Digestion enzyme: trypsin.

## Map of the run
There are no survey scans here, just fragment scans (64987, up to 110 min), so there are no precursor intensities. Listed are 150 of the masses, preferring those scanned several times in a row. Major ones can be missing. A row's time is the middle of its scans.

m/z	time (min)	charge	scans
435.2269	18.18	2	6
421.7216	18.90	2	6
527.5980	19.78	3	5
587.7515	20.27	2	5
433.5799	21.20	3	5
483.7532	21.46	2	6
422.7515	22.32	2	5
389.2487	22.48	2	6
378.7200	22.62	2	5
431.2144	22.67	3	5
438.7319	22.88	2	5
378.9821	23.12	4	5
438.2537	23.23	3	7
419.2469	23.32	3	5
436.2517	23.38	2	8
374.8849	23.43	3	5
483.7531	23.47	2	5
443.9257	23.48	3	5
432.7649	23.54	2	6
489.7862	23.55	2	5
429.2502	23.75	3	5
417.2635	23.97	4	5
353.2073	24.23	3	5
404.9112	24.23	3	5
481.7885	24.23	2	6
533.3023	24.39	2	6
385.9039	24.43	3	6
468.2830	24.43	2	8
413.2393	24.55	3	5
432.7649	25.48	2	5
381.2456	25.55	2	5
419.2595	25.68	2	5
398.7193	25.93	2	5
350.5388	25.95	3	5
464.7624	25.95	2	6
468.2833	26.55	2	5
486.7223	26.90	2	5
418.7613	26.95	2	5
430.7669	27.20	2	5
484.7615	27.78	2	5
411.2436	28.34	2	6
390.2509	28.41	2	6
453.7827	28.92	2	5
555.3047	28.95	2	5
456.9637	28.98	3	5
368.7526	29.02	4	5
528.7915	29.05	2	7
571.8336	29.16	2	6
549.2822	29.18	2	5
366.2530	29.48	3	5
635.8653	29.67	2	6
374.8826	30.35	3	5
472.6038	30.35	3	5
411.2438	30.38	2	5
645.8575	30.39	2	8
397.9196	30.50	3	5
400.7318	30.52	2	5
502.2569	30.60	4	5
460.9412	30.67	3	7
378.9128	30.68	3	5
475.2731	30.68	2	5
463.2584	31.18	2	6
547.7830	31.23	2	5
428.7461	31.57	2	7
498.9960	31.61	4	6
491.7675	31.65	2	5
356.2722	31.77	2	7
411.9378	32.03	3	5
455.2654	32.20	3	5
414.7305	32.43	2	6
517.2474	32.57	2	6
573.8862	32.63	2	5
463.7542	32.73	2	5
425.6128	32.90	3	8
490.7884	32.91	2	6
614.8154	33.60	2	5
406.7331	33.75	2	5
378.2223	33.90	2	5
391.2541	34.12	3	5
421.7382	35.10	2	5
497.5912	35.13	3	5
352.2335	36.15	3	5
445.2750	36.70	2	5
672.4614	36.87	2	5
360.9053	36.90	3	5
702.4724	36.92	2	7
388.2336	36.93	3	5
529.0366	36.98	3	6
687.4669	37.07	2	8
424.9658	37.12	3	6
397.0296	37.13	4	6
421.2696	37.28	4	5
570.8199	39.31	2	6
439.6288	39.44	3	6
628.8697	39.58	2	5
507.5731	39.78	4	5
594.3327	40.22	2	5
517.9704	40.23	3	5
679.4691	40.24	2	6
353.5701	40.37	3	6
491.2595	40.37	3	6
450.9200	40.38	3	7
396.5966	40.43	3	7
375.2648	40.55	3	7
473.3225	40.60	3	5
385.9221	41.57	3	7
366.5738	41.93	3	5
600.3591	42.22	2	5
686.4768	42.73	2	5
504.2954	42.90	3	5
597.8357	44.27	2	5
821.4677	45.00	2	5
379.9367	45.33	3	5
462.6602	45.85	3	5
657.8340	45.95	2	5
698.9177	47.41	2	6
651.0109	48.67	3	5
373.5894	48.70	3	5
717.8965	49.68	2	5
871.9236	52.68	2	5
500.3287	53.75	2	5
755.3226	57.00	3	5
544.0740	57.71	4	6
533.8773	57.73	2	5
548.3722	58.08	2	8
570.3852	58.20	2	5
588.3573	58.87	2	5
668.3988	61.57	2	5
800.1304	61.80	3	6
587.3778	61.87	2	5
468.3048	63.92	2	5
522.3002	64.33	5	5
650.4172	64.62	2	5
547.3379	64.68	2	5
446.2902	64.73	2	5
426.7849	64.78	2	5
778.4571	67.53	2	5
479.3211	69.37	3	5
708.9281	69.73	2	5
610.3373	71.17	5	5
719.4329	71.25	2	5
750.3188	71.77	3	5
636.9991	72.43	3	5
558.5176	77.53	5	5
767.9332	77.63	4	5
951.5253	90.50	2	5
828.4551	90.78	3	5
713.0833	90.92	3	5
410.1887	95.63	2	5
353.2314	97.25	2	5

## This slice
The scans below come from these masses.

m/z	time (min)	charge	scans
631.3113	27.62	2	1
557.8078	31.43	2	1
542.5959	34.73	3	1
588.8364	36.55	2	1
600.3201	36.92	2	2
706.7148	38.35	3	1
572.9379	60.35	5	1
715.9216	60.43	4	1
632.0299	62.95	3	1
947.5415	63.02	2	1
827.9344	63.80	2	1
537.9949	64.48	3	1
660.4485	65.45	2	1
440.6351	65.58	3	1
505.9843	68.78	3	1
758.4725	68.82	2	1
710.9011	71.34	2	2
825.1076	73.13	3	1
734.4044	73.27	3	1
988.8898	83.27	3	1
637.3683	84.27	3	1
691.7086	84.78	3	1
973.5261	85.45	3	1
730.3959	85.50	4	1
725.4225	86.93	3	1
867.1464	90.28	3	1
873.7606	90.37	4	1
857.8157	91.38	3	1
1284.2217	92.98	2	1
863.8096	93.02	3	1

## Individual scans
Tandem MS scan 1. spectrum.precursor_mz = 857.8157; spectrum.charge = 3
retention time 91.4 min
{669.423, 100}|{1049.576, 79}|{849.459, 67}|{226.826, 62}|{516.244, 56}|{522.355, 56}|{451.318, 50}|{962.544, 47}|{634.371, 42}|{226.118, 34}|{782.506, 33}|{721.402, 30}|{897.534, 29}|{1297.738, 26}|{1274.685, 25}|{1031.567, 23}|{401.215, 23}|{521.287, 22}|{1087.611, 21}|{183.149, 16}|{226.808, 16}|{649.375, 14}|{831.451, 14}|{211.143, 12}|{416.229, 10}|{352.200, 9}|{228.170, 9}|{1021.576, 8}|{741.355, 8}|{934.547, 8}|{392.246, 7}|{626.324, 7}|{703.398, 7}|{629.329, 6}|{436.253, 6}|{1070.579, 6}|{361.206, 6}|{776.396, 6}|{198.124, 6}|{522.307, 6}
Putative peptide: (tmtpro)-SELSQLSPQPLW(kyn)DIFAK(tmtpro) - 90%
Labelled peaks: int. PL-CO at 183.149, int. PQ-CO at 198.124, int. PL at 211.143, int. PQ at 226.118, b(1) at 392.246, int. PLW(kyn) at 401.215, int. PQPL at 436.253, y(1) at 451.318, int. PLW(kyn)D at 516.244, b(2) at 521.287, y(2) at 522.355, int. PQPLW(kyn) at 626.324, int. PLW(kyn)DI at 629.329, b(3) at 634.371, y(8)^2 at 649.375, y(3) at 669.423, b(4)-H2O at 703.398, b(4) at 721.402, int. PQPLW(kyn)D at 741.355, int. PLW(kyn)DIF at 776.396, y(4) at 782.506, b(5)-H2O at 831.451, b(5) at 849.459, y(5) at 897.534, a(6) at 934.547, b(6) at 962.544, a(7) at 1021.576, b(7)-H2O at 1031.567, b(7) at 1049.576, y(6)-NH3 at 1070.579, y(6) at 1087.611, b(9) at 1274.685, y(8) at 1297.738

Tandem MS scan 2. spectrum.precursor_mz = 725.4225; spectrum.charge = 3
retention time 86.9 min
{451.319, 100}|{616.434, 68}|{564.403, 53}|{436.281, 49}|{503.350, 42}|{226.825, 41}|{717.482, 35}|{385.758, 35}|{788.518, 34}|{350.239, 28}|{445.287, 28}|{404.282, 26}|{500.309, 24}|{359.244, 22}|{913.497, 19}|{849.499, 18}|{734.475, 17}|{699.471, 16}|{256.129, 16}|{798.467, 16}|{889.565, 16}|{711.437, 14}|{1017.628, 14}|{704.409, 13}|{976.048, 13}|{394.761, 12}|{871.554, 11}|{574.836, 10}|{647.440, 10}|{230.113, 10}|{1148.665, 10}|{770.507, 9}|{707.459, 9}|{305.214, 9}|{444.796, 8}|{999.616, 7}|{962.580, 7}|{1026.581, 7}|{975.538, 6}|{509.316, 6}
Putative peptide: (tmtpro)-VVITATQMLDSM(ox)IK(tmtpro) - 90%
Labelled peaks: int. TQ at 230.113, cleaved tag at 305.214, b(1) at 404.282, y(1) at 451.319, b(2) at 503.350, y(2) at 564.403, b(3) at 616.434, y(3)-CH4SO at 647.440, b(4)-H2O at 699.471, y(3) at 711.437, b(4) at 717.482, y(4)-CH4SO at 734.475, b(5)-H2O at 770.507, b(5) at 788.518, y(4) at 798.467, y(5)-CH4SO at 849.499, b(6)-H2O at 871.554, b(6) at 889.565, y(5) at 913.497, y(6)-CH4SO at 962.580, b(7)-H2O at 999.616, b(7) at 1017.628, y(6) at 1026.581, b(8) at 1148.665

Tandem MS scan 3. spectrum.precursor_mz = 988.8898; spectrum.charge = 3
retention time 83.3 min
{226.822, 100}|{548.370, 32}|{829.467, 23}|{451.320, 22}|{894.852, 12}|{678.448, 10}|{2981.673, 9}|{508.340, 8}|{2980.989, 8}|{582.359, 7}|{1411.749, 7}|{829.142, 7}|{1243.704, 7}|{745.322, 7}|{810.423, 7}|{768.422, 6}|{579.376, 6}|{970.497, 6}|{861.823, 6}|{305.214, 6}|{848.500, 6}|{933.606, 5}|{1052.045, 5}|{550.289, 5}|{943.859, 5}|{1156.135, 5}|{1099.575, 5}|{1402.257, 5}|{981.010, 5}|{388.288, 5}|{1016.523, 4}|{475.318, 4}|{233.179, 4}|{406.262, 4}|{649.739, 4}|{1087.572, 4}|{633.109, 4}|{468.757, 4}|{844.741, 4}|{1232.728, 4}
Putative peptide: (tmtpro)-TASPFAGYLAQAHINNAAAIVAGK(tmtpro) - 99%
Labelled peaks: cleaved tag at 305.214, b(1) at 406.262, y(1) at 451.320, y(2) at 508.340, y(3) at 579.376, y(4) at 678.448, b(13)^2 at 810.423, y(7) at 933.606, b(16)^2 at 981.010, b(17)^2 at 1016.523, b(18)^2 at 1052.045, b(19)^2 at 1087.572, b(8) at 1099.575, y(10) at 1232.728, b(11) at 1411.749

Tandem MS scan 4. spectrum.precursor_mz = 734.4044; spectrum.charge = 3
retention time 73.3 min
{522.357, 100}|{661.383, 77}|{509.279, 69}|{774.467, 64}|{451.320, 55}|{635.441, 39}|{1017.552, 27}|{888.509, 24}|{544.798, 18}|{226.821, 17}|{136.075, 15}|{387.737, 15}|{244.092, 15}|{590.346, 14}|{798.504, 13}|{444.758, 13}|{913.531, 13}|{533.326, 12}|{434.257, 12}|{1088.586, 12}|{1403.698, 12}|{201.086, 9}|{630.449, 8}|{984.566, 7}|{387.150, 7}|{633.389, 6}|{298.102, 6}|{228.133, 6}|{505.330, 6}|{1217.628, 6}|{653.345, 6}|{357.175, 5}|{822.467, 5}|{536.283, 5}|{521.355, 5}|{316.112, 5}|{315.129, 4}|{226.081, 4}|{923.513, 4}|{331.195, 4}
Putative peptide: (tmtpro)-EVGALNEAEADYLAK(tmtpro) - 99%
Labelled peaks: Y immonium at 136.075, int. EA at 201.086, int. NE-H2O at 226.081, int. LN at 228.133, int. NE at 244.092, int. EAD-H2O at 298.102, int. NEA at 315.129, int. EAD at 316.112, int. LNE at 357.175, int. AEAD at 387.150, b(1) at 434.257, y(1) at 451.320, a(2) at 505.330, y(2) at 522.357, b(2) at 533.326, b(3) at 590.346, a(4) at 633.389, y(3) at 635.441, b(4) at 661.383, b(5) at 774.467, y(4) at 798.504, b(6) at 888.509, y(5) at 913.531, y(6) at 984.566, b(7) at 1017.552, b(8) at 1088.586, b(9) at 1217.628, b(11) at 1403.698

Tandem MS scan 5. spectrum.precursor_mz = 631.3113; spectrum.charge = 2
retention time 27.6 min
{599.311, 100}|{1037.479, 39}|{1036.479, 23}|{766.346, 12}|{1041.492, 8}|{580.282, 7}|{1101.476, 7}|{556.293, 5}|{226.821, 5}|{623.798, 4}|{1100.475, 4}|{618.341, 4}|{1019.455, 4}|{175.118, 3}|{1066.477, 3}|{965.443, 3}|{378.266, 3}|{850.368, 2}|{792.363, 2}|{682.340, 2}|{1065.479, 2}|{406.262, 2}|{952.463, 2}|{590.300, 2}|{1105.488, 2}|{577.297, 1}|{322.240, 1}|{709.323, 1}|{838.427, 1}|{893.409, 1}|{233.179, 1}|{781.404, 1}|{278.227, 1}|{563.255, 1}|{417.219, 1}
Putative peptide: (tmtpro)-TM(ox)EYGNAR - 90%
Labelled peaks: y(1) at 175.118, a(1) at 378.266, b(1) at 406.262, y(4) at 417.219, y(5)-NH3 at 563.255, y(5) at 580.282, p-CH4SO^2 at 599.311, b(3)-CH4SO at 618.341, b(3) at 682.340, y(6) at 709.323, b(4)-CH4SO at 781.404, y(7)-CH4SO at 792.363, b(5)-CH4SO at 838.427, b(6)-CH4SO at 952.463

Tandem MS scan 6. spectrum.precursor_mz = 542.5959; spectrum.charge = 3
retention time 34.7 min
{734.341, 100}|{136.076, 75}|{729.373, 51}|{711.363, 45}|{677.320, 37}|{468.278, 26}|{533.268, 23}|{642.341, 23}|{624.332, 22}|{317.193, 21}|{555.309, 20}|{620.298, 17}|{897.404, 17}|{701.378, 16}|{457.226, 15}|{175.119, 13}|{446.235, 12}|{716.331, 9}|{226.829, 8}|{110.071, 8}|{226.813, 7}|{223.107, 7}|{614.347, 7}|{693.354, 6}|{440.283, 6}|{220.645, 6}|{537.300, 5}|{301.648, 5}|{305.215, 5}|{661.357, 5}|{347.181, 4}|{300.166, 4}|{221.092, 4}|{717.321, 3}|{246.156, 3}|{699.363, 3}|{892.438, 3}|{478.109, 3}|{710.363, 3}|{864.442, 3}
Putative peptide: (tmtpro)-YSSSYGGSSEAAR - 99%
Labelled peaks: Y immonium at 136.076, y(1) at 175.119, int. YG at 221.092, y(2) at 246.156, y(3)-NH3 at 300.166, y(6)-H2O^2 at 301.648, cleaved tag at 305.215, y(3) at 317.193, a(1) at 440.283, y(4) at 446.235, b(1) at 468.278, y(5) at 533.268, b(2)-H2O at 537.300, b(2) at 555.309, a(3) at 614.347, y(6) at 620.298, b(3)-H2O at 624.332, b(3) at 642.341, y(7) at 677.320, a(4) at 701.378, b(4)-H2O at 711.363, y(8)-H2O at 716.331, y(8)-NH3 at 717.321, b(4) at 729.373, y(8) at 734.341, a(5) at 864.442, b(5) at 892.438, y(9) at 897.404

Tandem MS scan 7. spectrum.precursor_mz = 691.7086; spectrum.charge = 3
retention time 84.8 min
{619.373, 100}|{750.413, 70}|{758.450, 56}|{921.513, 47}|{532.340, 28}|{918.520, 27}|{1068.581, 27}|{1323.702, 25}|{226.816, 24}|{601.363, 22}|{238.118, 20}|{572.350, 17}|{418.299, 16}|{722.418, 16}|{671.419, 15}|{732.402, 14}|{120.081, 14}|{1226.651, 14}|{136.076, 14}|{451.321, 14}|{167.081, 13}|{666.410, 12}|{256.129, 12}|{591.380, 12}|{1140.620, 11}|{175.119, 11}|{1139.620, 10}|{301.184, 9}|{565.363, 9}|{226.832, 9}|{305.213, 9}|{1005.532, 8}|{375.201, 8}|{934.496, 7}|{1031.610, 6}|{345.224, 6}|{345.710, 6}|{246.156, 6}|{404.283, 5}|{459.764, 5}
Putative peptide: (tmtpro)-LNSMPSAFYSVNLVAR - 99%
Labelled peaks: F immonium at 120.081, Y immonium at 136.076, y(1) at 175.119, int. PSA-H2O at 238.118, y(2) at 246.156, int. PSA at 256.129, cleaved tag at 305.213, y(3) at 345.224, b(1) at 418.299, b(2) at 532.340, y(5) at 572.350, a(3) at 591.380, b(3)-H2O at 601.363, b(3) at 619.373, y(6) at 671.419, a(4) at 722.418, b(4)-H2O at 732.402, b(4) at 750.413, y(7) at 758.450, y(8) at 921.513, b(6) at 934.496, b(7) at 1005.532, y(9) at 1068.581, y(10) at 1139.620, y(10) 13C at 1140.620, y(11) at 1226.651, y(12) at 1323.702

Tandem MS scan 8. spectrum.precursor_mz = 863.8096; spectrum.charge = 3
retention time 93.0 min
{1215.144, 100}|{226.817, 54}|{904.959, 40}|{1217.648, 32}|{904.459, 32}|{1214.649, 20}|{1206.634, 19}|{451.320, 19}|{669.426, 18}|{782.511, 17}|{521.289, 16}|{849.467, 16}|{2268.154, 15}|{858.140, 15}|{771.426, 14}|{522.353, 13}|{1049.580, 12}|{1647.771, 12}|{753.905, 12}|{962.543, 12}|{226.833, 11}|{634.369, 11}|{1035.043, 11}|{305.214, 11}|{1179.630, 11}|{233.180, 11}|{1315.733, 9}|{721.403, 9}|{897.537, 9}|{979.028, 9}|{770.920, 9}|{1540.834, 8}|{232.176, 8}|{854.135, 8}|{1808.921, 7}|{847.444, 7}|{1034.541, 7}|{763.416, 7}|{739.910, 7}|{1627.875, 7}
Relative to scan 1, the neutral mass is about 17.98 Da heavier. The peaks in common include that scan's b(4), b(5), b(6), b(7), y(1), y(2), y(3) and y(4). Moved by the same mass: that scan's y(8) to 1315.733.
Putative peptide: (tmtpro)-SELSQLSPQPLWDIFAK(tmtpro) with a sodium ion in place of a proton (+21.982 Da); the site is not settled - 90%
Labelled peaks: cleaved tag at 305.214, y(1) at 451.320, b(2) at 521.289, y(2) at 522.353, b(3) at 634.369, y(3) at 669.426, b(4) at 721.403, y(10)^2 at 770.920, y(10)^2 13C at 771.426, y(4) at 782.511, b(5) at 849.467, p-NH3^3 at 858.140, b(6) at 962.543, b(7) at 1049.580, y(8) at 1315.733, y(10) at 1540.834, y(11) at 1627.875

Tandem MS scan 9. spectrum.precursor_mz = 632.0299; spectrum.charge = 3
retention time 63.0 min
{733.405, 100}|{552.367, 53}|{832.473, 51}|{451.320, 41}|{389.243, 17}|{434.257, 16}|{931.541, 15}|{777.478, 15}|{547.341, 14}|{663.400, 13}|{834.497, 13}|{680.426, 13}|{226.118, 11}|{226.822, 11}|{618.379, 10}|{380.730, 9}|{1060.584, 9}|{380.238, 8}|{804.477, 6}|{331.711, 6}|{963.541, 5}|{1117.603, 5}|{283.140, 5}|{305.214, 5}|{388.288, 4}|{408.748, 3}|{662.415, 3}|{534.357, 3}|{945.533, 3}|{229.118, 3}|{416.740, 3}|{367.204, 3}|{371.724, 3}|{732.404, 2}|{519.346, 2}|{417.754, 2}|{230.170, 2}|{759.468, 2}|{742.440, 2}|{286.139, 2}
Putative peptide: (tmtpro)-EIADVVEGPQTK(tmtpro) - 99%
Labelled peaks: int. PQ at 226.118, int. VE at 229.118, int. GPQ at 283.140, int. ADV at 286.139, cleaved tag at 305.214, y(3)-H2O^2 at 331.711, y(4)-H2O^2 at 380.238, y(4)-NH3^2 at 380.730, y(4)^2 at 389.243, y(5)-H2O^2 at 408.748, y(5)^2 at 417.754, b(1) at 434.257, y(1) at 451.320, a(2) at 519.346, y(2)-H2O at 534.357, b(2) at 547.341, y(2) at 552.367, b(3) at 618.379, y(3)-H2O at 662.415, y(3)-NH3 at 663.400, y(3) at 680.426, b(4) at 733.405, y(4)-H2O at 759.468, y(4) at 777.478, a(5) at 804.477, b(5) at 832.473, y(5) at 834.497, b(6) at 931.541, y(6)-H2O at 945.533, y(6) at 963.541, b(7) at 1060.584, b(8) at 1117.603

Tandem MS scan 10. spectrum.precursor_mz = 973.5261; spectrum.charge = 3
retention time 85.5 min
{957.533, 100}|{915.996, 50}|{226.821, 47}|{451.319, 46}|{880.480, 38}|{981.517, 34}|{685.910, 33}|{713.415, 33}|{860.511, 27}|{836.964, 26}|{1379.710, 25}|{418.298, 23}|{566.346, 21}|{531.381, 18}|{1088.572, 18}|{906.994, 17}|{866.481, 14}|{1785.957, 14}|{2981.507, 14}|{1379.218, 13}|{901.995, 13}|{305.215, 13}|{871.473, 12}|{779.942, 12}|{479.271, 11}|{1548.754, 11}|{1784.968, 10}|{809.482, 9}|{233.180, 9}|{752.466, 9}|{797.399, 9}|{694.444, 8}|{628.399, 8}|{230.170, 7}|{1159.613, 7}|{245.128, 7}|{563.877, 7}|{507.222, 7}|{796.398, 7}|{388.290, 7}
Putative peptide: (tmtpro)-LLYK(tmtpro)EDGMNSAMPFFDK(tmtpro) - 99%
Labelled peaks: int. PF at 245.128, cleaved tag at 305.215, b(1) at 418.298, y(1) at 451.319, y(5)^2 at 479.271, int. PFFD at 507.222, b(2) at 531.381, b(4)^2 at 563.877, y(2) at 566.346, b(5)^2 at 628.399, b(6)^2 at 685.910, b(3) at 694.444, y(3) at 713.415, b(8)^2 at 779.942, b(9)^2 at 836.964, b(10)-H2O^2 at 871.473, b(10)^2 at 880.480, b(11)-H2O^2 at 906.994, b(11)^2 at 915.996, y(5) at 957.533, b(12)^2 at 981.517, y(6) at 1088.572, y(7) at 1159.613, y(11) at 1548.754

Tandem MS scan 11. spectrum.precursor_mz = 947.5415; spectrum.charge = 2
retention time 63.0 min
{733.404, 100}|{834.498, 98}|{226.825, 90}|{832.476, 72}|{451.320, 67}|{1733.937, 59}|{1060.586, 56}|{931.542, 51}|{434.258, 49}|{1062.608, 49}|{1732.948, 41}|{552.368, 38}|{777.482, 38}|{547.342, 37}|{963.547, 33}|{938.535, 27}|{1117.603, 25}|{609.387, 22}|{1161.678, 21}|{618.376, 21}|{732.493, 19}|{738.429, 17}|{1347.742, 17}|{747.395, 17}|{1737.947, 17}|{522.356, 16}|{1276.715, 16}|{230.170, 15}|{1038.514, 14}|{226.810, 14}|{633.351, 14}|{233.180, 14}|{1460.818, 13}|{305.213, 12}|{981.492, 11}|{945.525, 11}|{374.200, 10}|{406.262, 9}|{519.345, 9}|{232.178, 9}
Same neutral mass as scan 9, at another charge and at about the same time. Shared peaks include that scan's b(6), b(7), b(8), y(1), y(2), y(4), y(5) and y(6).
Putative peptide: (tmtpro)-EIADVVEGPQTK(tmtpro) - 99%
Labelled peaks: cleaved tag at 305.213, a(1) at 406.262, b(1) at 434.258, y(1) at 451.320, a(2) at 519.345, b(2) at 547.342, y(2) at 552.368, b(3) at 618.376, b(4) at 733.404, y(4) at 777.482, b(5) at 832.476, y(5) at 834.498, b(6) at 931.542, p-H2O^2 at 938.535, y(6)-H2O at 945.525, y(6) at 963.547, b(7) at 1060.586, y(7) at 1062.608, b(8) at 1117.603, y(8) at 1161.678, y(9) at 1276.715, y(10) at 1347.742, y(11) at 1460.818

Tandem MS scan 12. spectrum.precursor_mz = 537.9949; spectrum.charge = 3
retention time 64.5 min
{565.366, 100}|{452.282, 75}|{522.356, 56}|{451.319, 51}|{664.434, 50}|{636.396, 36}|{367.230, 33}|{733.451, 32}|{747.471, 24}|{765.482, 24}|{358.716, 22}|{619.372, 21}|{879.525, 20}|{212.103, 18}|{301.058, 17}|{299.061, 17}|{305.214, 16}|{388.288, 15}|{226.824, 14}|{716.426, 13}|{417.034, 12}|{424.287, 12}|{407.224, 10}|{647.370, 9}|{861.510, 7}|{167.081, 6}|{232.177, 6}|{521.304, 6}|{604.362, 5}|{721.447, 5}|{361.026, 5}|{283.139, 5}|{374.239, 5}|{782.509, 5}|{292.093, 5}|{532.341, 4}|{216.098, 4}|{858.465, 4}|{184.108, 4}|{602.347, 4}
Putative peptide: (tmtpro)-FIVTNPNAK(tmtpro) - 99%
Labelled peaks: int. NP-CO at 184.108, int. NP at 212.103, int. TN at 216.098, int. PNA at 283.139, cleaved tag at 305.214, y(4)-NH3^2 at 358.716, y(4)^2 at 367.230, a(1) at 424.287, y(1) at 451.319, b(1) at 452.282, y(2) at 522.356, b(2) at 565.366, y(3)-NH3 at 619.372, y(3) at 636.396, b(3) at 664.434, y(4)-NH3 at 716.426, y(4) at 733.451, b(4)-H2O at 747.471, b(4) at 765.482, b(5)-H2O at 861.510, b(5) at 879.525

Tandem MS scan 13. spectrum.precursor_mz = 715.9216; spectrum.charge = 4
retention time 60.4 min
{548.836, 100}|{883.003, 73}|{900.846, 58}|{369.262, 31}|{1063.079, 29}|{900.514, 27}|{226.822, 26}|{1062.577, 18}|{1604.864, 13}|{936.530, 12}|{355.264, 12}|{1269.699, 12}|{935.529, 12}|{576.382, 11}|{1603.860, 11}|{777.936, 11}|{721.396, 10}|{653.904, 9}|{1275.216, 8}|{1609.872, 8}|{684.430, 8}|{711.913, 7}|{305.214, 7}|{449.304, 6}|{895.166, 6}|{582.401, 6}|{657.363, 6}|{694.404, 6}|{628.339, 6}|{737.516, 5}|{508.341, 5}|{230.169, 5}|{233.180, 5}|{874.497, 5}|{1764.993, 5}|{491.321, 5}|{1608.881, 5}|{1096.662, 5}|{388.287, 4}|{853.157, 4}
Putative peptide: (tmtpro)-K(tmtpro)PFDPLIQASRPHAGEGK(tmtpro) - 90%
Labelled peaks: cleaved tag at 305.214, b(1)^2 at 369.262, b(3)^2 at 491.321, y(2) at 508.341, b(4)^2 at 548.836, b(6)^2 at 653.904, y(10)^2 at 657.363, y(4) at 694.404, y(11)^2 at 721.396, b(1) at 737.516, y(12)^2 at 777.936, y(14)-NH3^2 at 874.497, y(14)^2 at 883.003, y(17)^2 at 1062.577, y(17)^2 13C at 1063.079, b(4) at 1096.662, y(14) at 1764.993

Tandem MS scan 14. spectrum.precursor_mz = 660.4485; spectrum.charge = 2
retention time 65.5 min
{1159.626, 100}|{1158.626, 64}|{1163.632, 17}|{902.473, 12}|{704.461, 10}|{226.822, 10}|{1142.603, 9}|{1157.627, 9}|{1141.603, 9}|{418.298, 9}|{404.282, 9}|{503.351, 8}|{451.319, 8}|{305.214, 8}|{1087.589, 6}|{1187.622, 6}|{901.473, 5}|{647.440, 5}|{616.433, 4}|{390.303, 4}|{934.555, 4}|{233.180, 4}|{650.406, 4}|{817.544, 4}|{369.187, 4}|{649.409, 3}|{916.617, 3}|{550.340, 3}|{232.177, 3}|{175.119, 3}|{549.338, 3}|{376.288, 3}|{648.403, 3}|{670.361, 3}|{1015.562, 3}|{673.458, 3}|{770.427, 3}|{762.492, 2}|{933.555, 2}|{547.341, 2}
Putative peptide: (tmtpro)-VVIGPVK(tmtpro) - 99%
Labelled peaks: cleaved tag at 305.214, a(1) at 376.288, b(1) at 404.282, y(1) at 451.319, b(2) at 503.351, b(3) at 616.433, y(3) at 647.440, b(4) at 673.458, y(4) at 704.461, y(5) at 817.544, y(6) at 916.617

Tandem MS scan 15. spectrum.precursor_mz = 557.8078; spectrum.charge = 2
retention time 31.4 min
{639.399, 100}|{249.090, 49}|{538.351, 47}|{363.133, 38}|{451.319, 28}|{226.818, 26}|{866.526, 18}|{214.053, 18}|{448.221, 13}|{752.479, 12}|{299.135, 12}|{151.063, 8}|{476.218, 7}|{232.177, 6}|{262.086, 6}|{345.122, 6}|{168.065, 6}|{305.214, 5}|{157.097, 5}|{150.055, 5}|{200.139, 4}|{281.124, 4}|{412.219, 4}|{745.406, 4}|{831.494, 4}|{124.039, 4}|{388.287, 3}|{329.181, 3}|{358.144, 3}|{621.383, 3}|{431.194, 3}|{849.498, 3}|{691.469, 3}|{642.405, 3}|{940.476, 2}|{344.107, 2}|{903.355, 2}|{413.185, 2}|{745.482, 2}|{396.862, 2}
Putative peptide: TM(ox)NITSK(tmtpro) - 99%
Labelled peaks: b(2) at 249.090, int. M(ox)N at 262.086, b(3)-CH4SO at 299.135, cleaved tag at 305.214, int. NIT at 329.181, b(3)-H2O at 345.122, b(3) at 363.133, b(4)-CH4SO at 412.219, a(4) at 448.221, y(1) at 451.319, b(4) at 476.218, y(2) at 538.351, y(3)-H2O at 621.383, y(3) at 639.399, y(4) at 752.479, y(5)-NH3 at 849.498, y(5) at 866.526

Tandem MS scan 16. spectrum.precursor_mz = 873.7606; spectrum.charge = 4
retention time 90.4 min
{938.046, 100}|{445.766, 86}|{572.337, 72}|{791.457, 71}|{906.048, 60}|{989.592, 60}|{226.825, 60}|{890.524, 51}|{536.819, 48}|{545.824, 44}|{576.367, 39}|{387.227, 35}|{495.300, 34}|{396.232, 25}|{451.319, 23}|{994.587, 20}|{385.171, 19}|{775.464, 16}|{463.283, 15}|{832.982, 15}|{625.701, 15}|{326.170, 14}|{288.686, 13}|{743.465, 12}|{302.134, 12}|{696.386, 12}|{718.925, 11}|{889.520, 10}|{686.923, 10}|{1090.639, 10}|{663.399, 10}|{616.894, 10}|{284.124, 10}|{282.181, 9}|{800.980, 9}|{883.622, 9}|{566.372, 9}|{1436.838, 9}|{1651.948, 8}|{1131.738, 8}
Putative peptide: (tmtpro)-SAISQVVTAETLLPIDLGM(ox)TTFK(tmtpro)K(tmtpro) - 99%
Labelled peaks: int. TAE-H2O at 284.124, int. TAE at 302.134, int. PID at 326.170, y(1) at 451.319, b(2) at 463.283, y(4)^2 at 566.372, b(3) at 576.367, y(5)^2 at 616.894, y(11)^3 at 625.701, b(4) at 663.399, y(7)-CH4SO^2 at 686.923, y(7)^2 at 718.925, y(8)-CH4SO^2 at 743.465, y(8)^2 at 775.464, b(5) at 791.457, y(9)-CH4SO^2 at 800.980, y(9)^2 at 832.982, y(2) at 883.622, y(10)^2 at 889.520, b(6) at 890.524, y(11)-CH4SO^2 at 906.048, y(11)^2 at 938.046, b(7) at 989.592, y(12)^2 at 994.587, b(8) at 1090.639, y(4) at 1131.738, y(7) at 1436.838

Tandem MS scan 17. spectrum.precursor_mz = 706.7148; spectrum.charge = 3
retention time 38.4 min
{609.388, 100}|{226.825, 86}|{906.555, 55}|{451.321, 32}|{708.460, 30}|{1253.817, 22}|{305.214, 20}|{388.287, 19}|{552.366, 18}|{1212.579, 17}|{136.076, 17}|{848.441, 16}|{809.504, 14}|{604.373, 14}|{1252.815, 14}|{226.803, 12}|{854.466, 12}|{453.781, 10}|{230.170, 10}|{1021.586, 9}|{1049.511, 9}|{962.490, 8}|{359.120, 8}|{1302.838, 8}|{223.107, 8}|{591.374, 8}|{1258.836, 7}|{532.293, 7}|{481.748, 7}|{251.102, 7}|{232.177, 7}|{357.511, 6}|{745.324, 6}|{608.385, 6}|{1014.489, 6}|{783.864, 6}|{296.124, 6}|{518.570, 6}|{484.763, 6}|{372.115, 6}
Putative peptide: YSNGK(tmtpro)NEDPTVGTK(tmtpro) - 99%
Labelled peaks: Y immonium at 136.076, a(2) at 223.107, b(2) at 251.102, cleaved tag at 305.214, int. NED at 359.120, y(1) at 451.321, y(6)^2 at 453.781, b(6)^2 at 484.763, y(2) at 552.366, y(3)-H2O at 591.374, int. NGK(tmtpro) at 604.373, y(3) at 609.388, y(4) at 708.460, y(5) at 809.504, b(5) at 854.466, y(6) at 906.555, y(7) at 1021.586, b(8) at 1212.579

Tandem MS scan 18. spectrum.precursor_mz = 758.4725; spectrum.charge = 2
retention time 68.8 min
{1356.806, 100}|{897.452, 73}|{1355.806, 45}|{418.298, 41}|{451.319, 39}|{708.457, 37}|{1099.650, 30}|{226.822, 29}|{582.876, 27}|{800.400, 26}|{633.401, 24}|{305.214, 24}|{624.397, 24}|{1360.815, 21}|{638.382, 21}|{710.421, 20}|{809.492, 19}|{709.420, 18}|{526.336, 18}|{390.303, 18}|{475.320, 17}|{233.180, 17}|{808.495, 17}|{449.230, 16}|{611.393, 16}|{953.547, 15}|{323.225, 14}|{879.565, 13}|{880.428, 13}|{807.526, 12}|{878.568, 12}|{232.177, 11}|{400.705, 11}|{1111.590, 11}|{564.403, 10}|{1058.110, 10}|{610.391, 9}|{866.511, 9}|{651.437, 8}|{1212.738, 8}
Putative peptide: (tmtpro)-IGYAVGSIK(tmtpro) - 99%
Labelled peaks: cleaved tag at 305.214, a(1) at 390.303, b(1) at 418.298, y(1) at 451.319, b(2) at 475.320, y(2) at 564.403, a(3) at 610.391, b(3) at 638.382, y(3) at 651.437, y(4) at 708.457, b(4) at 709.420, y(5) at 807.526, b(5) at 808.495, y(6) at 878.568, y(6) 13C at 879.565

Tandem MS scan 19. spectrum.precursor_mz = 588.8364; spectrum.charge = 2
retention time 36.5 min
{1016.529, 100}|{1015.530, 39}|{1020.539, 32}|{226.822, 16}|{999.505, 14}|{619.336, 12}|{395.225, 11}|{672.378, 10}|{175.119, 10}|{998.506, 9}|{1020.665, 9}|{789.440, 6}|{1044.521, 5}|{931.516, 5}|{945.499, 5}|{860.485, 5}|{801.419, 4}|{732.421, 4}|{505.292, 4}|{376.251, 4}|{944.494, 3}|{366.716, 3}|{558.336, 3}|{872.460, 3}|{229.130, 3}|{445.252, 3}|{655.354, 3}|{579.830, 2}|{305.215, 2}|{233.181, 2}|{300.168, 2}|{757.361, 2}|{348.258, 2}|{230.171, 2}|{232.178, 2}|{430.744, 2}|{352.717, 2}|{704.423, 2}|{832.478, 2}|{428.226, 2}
Putative peptide: (tmtpro)-AENIGAAAR - 99%
Labelled peaks: y(1) at 175.119, y(2)-NH3 at 229.130, y(3)-NH3 at 300.168, cleaved tag at 305.215, a(1) at 348.258, b(1) at 376.251, y(5)-NH3 at 428.226, y(5) at 445.252, b(2) at 505.292, y(6) at 558.336, p-H2O^2 at 579.830, b(3) at 619.336, y(7)-NH3 at 655.354, y(7) at 672.378, a(4) at 704.423, b(4) at 732.421, b(5) at 789.440, y(8) at 801.419, a(6) at 832.478, b(6) at 860.485, b(7) at 931.516

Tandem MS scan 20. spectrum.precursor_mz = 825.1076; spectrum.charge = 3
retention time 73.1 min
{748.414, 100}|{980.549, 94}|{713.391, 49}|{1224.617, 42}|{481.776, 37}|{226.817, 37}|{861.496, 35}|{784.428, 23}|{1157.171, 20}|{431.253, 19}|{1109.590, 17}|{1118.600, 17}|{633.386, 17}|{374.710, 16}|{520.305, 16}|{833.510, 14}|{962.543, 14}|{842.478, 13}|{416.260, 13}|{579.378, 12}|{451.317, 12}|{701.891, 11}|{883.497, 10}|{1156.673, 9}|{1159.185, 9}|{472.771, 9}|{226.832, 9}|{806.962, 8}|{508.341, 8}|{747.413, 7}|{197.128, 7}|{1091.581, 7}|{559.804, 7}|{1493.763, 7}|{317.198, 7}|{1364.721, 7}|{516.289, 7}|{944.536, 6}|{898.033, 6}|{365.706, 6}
Putative peptide: (tmtpro)-GGTIDITSSIDEPVAPAEGIAR - 99%
Labelled peaks: int. PV at 197.128, y(4) at 416.260, y(10)-H2O^2 at 481.776, b(3) at 520.305, b(4) at 633.386, y(7) at 713.391, b(5) at 748.414, y(8) at 784.428, b(6) at 861.496, y(9) at 883.497, b(7)-H2O at 944.536, b(7) at 962.543, y(10) at 980.549, y(11)-H2O at 1091.581, y(11) at 1109.590, b(9)-H2O at 1118.600, y(12) at 1224.617, b(11) at 1364.721, b(12) at 1493.763

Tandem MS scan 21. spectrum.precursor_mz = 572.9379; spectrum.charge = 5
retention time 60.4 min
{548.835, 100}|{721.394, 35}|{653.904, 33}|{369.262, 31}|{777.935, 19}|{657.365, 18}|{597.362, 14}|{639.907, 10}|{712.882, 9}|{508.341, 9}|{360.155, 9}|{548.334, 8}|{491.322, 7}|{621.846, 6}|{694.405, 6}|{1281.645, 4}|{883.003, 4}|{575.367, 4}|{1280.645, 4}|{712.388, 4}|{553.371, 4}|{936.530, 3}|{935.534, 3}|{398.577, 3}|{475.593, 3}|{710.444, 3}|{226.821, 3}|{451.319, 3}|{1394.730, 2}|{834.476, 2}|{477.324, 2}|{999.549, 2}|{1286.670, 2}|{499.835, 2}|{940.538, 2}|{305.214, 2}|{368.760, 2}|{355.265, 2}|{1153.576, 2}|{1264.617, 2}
Same neutral mass as scan 13, in a different charge state and at about the same time. The peaks in common include scan 13's b(4)^2, b(6)^2, y(2), y(4), y(10)^2, y(11)^2, y(12)^2 and y(14)^2.
Putative peptide: (tmtpro)-K(tmtpro)PFDPLIQASRPHAGEGK(tmtpro) - 99%
Labelled peaks: cleaved tag at 305.214, int. PFD at 360.155, b(1)^2 at 369.262, y(1) at 451.319, b(3)^2 at 491.322, y(2) at 508.341, b(4)^2 at 548.835, b(5)^2 at 597.362, y(9)^2 at 621.846, b(6)^2 at 653.904, y(10)^2 at 657.365, y(4) at 694.405, b(7)^2 at 710.444, y(11)-H2O^2 at 712.388, y(11)-NH3^2 at 712.882, y(11)^2 at 721.394, y(12)^2 at 777.935, y(13)^2 at 834.476, y(14)^2 at 883.003, y(7) at 999.549

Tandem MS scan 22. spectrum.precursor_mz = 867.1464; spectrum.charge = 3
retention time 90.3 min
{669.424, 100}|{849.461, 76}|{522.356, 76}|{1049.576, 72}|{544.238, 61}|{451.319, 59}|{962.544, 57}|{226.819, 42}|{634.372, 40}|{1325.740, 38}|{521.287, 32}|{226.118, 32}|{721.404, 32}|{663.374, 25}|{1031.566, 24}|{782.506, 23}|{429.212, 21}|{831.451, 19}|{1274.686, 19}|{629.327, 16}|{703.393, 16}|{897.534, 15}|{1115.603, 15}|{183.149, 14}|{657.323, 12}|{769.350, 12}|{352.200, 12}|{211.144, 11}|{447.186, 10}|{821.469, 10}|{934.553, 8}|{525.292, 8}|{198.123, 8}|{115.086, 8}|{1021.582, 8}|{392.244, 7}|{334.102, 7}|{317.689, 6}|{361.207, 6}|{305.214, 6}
Against scan 8, the neutral mass is about 10.01 Da heavier. The peaks in common include scan 8's b(4), b(5), b(6), b(7), y(1), y(2), y(3) and y(4). Moved by the same mass: that scan's y(8) to 1325.740.
Putative peptide: (tmtpro)-SELSQLSPQPLW(diox)DIFAK(tmtpro) - 90%
Labelled peaks: int. PL-CO at 183.149, int. PQ-CO at 198.123, int. PL at 211.144, int. PQ at 226.118, cleaved tag at 305.214, int. W(diox)D at 334.102, b(1) at 392.244, int. PLW(diox) at 429.212, int. LW(diox)D at 447.186, y(1) at 451.319, b(2) at 521.287, y(2) at 522.356, int. PLW(diox)D at 544.238, b(3) at 634.372, int. PLW(diox)DI at 657.323, y(8)^2 at 663.374, y(3) at 669.424, b(4)-H2O at 703.393, b(4) at 721.404, int. PQPLW(diox)D at 769.350, y(4) at 782.506, a(5) at 821.469, b(5)-H2O at 831.451, b(5) at 849.461, y(5) at 897.534, a(6) at 934.553, b(6) at 962.544, a(7) at 1021.582, b(7)-H2O at 1031.566, b(7) at 1049.576, y(6) at 1115.603, b(9) at 1274.686, y(8) at 1325.740

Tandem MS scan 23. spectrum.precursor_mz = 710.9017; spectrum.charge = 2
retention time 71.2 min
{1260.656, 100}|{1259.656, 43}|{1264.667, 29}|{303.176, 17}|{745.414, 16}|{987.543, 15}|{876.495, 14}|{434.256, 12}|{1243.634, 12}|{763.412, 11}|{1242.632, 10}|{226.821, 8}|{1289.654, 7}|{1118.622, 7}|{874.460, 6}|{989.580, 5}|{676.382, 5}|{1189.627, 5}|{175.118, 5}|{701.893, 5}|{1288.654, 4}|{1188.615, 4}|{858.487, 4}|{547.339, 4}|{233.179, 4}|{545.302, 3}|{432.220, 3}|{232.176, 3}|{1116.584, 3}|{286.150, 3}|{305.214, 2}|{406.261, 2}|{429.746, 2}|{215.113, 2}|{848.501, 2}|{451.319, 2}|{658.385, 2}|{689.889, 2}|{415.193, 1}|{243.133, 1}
Putative peptide: (tmtpro)-EIESIIEAGR - 99%
Labelled peaks: y(1) at 175.118, y(2)-NH3 at 215.113, y(3)-NH3 at 286.150, y(3) at 303.176, cleaved tag at 305.214, a(1) at 406.261, y(4)-NH3 at 415.193, y(4) at 432.220, b(1) at 434.256, y(5) at 545.302, b(2) at 547.339, y(6) at 658.385, b(3) at 676.382, p-H2O^2 at 701.893, y(7) at 745.414, b(4) at 763.412, a(5) at 848.501, b(5)-H2O at 858.487, y(8) at 874.460, b(5) at 876.495, y(9) at 987.543, b(6) at 989.580, b(7) at 1118.622

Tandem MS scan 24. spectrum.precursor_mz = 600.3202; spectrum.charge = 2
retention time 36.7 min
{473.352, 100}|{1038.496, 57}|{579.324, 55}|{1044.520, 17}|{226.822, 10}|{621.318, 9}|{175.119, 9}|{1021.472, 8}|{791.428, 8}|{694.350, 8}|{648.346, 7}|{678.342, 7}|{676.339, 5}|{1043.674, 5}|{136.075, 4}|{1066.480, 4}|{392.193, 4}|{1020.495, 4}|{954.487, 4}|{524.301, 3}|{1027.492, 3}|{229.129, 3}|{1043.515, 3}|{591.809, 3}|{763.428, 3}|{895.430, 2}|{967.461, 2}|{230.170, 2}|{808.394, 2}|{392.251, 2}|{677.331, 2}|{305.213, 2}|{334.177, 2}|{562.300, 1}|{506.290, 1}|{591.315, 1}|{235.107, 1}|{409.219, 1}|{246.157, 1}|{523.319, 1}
Putative peptide: (tmtpro)-SNN(deam)GLYAR - 99%
Labelled peaks: Y immonium at 136.075, y(1) at 175.119, y(2)-NH3 at 229.129, y(2) at 246.157, cleaved tag at 305.213, int. GLY at 334.177, y(3)-NH3 at 392.193, b(1) at 392.251, y(3) at 409.219, b(2) at 506.290, y(5)-NH3 at 562.300, y(5) at 579.324, p-H2O^2 at 591.315, p-NH3^2 at 591.809, b(3) at 621.318, y(6)-NH3 at 677.331, b(4) at 678.342, y(6) at 694.350, a(5) at 763.428, b(5) at 791.428, y(7) at 808.394, b(6) at 954.487

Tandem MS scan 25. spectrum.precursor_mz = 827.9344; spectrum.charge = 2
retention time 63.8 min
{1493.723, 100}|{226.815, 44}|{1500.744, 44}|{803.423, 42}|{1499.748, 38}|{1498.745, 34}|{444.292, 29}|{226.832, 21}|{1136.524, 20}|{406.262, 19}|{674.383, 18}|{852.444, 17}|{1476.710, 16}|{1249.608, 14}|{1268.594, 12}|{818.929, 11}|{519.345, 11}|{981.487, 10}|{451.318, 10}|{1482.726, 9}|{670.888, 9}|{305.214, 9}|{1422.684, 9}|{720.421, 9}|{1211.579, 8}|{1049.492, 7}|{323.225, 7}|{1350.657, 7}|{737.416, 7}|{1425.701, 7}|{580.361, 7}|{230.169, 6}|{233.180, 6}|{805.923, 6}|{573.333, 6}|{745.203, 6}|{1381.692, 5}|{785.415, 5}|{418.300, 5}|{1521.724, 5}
Putative peptide: (tmtpro)-TISMDQ(deam)TEGLVR - 99%
Labelled peaks: cleaved tag at 305.214, b(1) at 406.262, y(4) at 444.292, b(2) at 519.345, y(5) at 573.333, y(6) at 674.383, b(4) at 737.416, y(7)-H2O at 785.415, y(7) at 803.423, p-H2O^2 at 818.929, b(5) at 852.444, b(6) at 981.487, y(9) at 1049.492, y(10) at 1136.524, b(8) at 1211.579, y(11) at 1249.608, b(9) at 1268.594, b(10) at 1381.692

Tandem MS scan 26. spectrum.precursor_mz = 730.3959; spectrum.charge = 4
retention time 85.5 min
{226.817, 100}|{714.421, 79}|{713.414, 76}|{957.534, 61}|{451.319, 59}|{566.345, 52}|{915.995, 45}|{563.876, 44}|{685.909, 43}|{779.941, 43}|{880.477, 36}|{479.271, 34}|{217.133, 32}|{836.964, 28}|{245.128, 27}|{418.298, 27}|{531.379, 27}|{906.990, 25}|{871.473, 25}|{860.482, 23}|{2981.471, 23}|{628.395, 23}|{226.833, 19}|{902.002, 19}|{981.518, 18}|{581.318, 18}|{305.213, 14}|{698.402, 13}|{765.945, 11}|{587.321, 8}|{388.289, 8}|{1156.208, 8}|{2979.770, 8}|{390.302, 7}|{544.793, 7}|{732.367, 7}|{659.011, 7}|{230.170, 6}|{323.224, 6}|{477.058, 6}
Same neutral mass as scan 10, at another charge and at about the same time. The peaks in common include that scan's b(10)^2, b(11)^2, b(12)^2, y(1), y(2), y(3), y(5) and y(5)^2.
Putative peptide: (tmtpro)-LLYK(tmtpro)EDGMNSAMPFFDK(tmtpro) - 99%
Labelled peaks: int. PF-CO at 217.133, int. PF at 245.128, cleaved tag at 305.213, a(1) at 390.302, b(1) at 418.298, y(1) at 451.319, y(5)^2 at 479.271, b(2) at 531.379, y(6)^2 at 544.793, b(4)^2 at 563.876, y(2) at 566.345, b(5)^2 at 628.395, b(6)^2 at 685.909, y(3) at 713.414, b(7)^2 at 714.421, b(8)^2 at 779.941, b(9)^2 at 836.964, y(4) at 860.482, b(10)-H2O^2 at 871.473, b(10)^2 at 880.477, b(11)-H2O^2 at 906.990, b(11)^2 at 915.995, y(5) at 957.534, b(12)^2 at 981.518

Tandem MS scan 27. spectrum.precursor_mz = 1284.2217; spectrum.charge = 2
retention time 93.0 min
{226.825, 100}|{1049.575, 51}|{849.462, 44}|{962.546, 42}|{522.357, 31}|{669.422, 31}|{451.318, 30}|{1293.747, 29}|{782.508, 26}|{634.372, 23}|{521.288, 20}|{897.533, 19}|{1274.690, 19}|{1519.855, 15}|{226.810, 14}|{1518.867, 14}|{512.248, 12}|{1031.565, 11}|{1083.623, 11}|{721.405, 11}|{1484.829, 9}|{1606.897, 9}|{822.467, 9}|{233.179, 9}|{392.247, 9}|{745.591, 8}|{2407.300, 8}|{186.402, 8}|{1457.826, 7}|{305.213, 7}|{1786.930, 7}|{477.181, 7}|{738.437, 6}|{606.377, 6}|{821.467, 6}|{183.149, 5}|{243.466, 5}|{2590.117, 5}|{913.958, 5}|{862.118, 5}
Against scan 1, the neutral mass is about 4.00 Da lighter. The peaks in common include scan 1's b(6), b(7), b(9), y(1), y(2), y(3), y(4) and y(5). Moved by the same mass: that scan's y(6) to 1083.623, y(8) to 1293.747.
Putative peptide: (tmtpro)-SELSQLSPQPLWDIFAK(tmtpro) - 99%
Labelled peaks: cleaved tag at 305.213, b(1) at 392.247, y(1) at 451.318, int. PLWD at 512.248, b(2) at 521.288, y(2) at 522.357, a(3) at 606.377, b(3) at 634.372, y(3) at 669.422, b(4) at 721.405, y(4) at 782.508, a(5) at 821.467, b(5) at 849.462, y(5) at 897.533, b(6) at 962.546, b(7)-H2O at 1031.565, b(7) at 1049.575, y(6) at 1083.623, b(9) at 1274.690, y(8) at 1293.747, b(11) at 1484.829, y(10) at 1518.867

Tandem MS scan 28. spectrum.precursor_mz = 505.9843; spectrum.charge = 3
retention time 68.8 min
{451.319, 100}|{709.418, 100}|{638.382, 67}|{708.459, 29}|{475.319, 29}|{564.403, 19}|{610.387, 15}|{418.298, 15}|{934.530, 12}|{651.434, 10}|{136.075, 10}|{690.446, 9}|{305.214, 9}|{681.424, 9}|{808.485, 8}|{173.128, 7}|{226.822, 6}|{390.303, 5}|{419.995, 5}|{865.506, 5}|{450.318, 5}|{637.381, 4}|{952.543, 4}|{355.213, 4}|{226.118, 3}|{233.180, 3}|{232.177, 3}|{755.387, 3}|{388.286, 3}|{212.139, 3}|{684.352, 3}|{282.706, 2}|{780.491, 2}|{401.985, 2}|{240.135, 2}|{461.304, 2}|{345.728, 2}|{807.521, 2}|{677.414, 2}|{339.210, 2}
The same neutral mass as scan 18, at another charge and at about the same time. The peaks in common include scan 18's b(3), b(4), b(5), y(1), y(2), y(3), y(4) and y(5).
Putative peptide: (tmtpro)-IGYAVGSIK(tmtpro) - 99%
Labelled peaks: Y immonium at 136.075, y(2)^2 at 282.706, cleaved tag at 305.214, y(4)-H2O^2 at 345.728, a(1) at 390.303, b(1) at 418.298, y(1) at 451.319, b(2) at 475.319, y(2) at 564.403, a(3) at 610.387, b(3) at 638.382, y(3) at 651.434, a(4) at 681.424, y(4)-H2O at 690.446, y(4) at 708.459, b(4) at 709.418, a(5) at 780.491, y(5) at 807.521, b(5) at 808.485, b(6) at 865.506, b(7)-H2O at 934.530, b(7) at 952.543

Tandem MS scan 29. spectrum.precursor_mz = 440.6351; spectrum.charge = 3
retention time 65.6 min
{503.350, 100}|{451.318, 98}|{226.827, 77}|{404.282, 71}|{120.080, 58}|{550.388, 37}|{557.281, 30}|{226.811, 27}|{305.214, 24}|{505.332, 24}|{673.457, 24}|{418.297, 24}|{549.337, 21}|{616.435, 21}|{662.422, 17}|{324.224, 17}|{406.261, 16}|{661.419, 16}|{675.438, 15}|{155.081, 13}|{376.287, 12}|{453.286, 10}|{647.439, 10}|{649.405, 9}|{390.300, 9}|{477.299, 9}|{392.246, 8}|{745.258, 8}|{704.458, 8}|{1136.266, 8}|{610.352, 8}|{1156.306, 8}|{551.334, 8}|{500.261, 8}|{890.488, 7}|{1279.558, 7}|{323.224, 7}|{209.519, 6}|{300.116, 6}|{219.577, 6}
Same neutral mass as scan 14, in a different charge state and at about the same time. Recurring here: that scan's b(1), b(2), b(3), b(4), y(1), y(3) and y(4).
Putative peptide: (tmtpro)-VVIGPVK(tmtpro) - 99%
Labelled peaks: int. GP at 155.081, cleaved tag at 305.214, y(3)^2 at 324.224, a(1) at 376.287, b(1) at 404.282, y(1) at 451.318, b(2) at 503.350, y(2) at 550.388, b(3) at 616.435, y(3) at 647.439, b(4) at 673.457, y(4) at 704.458

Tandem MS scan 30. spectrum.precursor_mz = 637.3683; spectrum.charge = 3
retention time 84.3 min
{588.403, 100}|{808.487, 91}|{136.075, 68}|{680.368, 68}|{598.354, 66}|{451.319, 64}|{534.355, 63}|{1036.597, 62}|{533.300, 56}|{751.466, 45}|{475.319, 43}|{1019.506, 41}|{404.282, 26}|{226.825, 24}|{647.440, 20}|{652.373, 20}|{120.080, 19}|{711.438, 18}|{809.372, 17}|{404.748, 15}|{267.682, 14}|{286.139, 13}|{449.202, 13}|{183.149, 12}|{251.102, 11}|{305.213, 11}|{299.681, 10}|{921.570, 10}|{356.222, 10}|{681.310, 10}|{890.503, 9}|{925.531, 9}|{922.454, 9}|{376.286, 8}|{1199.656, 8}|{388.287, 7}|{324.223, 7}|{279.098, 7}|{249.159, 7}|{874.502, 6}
Putative peptide: (tmtpro)-VALYGIDYLM(ox)K(tmtpro) - 99%
Labelled peaks: Y immonium at 136.075, int. DY-CO at 251.102, y(2)-CH4SO^2 at 267.682, int. DY at 279.098, int. GID at 286.139, y(2)^2 at 299.681, cleaved tag at 305.213, y(3)-CH4SO^2 at 324.223, y(3)^2 at 356.222, a(1) at 376.286, b(1) at 404.282, int. YGID at 449.202, y(1) at 451.319, b(2) at 475.319, y(2)-CH4SO at 534.355, b(3) at 588.403, y(2) at 598.354, y(3)-CH4SO at 647.440, y(3) at 711.438, b(4) at 751.466, b(5) at 808.487, y(4) at 874.502, b(6) at 921.570, y(5)-CH4SO at 925.531, b(7) at 1036.597, b(8) at 1199.656
Another precursor seems to contribute: (tmtpro)-GGNFPLPLQFNNMR, charge 3, m/z 637.01; its peaks: b(3) at 533.300, b(4) at 680.368, y(5) at 681.310, y(6) at 809.372, b(6) at 890.503, y(7) at 922.454, y(8) at 1019.506

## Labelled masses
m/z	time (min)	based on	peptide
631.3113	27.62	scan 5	(tmtpro)-TM(ox)EYGNAR
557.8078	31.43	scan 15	TM(ox)NITSK(tmtpro)
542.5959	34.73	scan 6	(tmtpro)-YSSSYGGSSEAAR
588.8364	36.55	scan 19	(tmtpro)-AENIGAAAR
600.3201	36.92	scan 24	(tmtpro)-SNN(deam)GLYAR
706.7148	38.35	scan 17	YSNGK(tmtpro)NEDPTVGTK(tmtpro)
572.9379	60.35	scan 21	(tmtpro)-K(tmtpro)PFDPLIQASRPHAGEGK(tmtpro)
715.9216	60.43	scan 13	(tmtpro)-K(tmtpro)PFDPLIQASRPHAGEGK(tmtpro)
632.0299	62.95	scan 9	(tmtpro)-EIADVVEGPQTK(tmtpro)
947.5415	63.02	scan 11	(tmtpro)-EIADVVEGPQTK(tmtpro)
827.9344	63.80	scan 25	(tmtpro)-TISMDQ(deam)TEGLVR
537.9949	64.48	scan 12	(tmtpro)-FIVTNPNAK(tmtpro)
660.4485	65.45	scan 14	(tmtpro)-VVIGPVK(tmtpro)
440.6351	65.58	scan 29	(tmtpro)-VVIGPVK(tmtpro)
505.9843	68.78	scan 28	(tmtpro)-IGYAVGSIK(tmtpro)
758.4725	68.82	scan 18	(tmtpro)-IGYAVGSIK(tmtpro)
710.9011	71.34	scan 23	(tmtpro)-EIESIIEAGR
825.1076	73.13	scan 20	(tmtpro)-GGTIDITSSIDEPVAPAEGIAR
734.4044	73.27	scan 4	(tmtpro)-EVGALNEAEADYLAK(tmtpro)
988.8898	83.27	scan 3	(tmtpro)-TASPFAGYLAQAHINNAAAIVAGK(tmtpro)
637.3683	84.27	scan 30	(tmtpro)-VALYGIDYLM(ox)K(tmtpro)
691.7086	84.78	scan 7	(tmtpro)-LNSMPSAFYSVNLVAR
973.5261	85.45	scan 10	(tmtpro)-LLYK(tmtpro)EDGMNSAMPFFDK(tmtpro)
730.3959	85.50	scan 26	(tmtpro)-LLYK(tmtpro)EDGMNSAMPFFDK(tmtpro)
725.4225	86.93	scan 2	(tmtpro)-VVITATQMLDSM(ox)IK(tmtpro)
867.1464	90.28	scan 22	(tmtpro)-SELSQLSPQPLW(diox)DIFAK(tmtpro)
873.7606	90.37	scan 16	(tmtpro)-SAISQVVTAETLLPIDLGM(ox)TTFK(tmtpro)K(tmtpro)
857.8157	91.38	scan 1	(tmtpro)-SELSQLSPQPLW(kyn)DIFAK(tmtpro)
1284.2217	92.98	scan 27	(tmtpro)-SELSQLSPQPLWDIFAK(tmtpro)
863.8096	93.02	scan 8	(tmtpro)-SELSQLSPQPLWDIFAK(tmtpro) plus a sodium ion in place of a proton (+21.982 Da), site not determined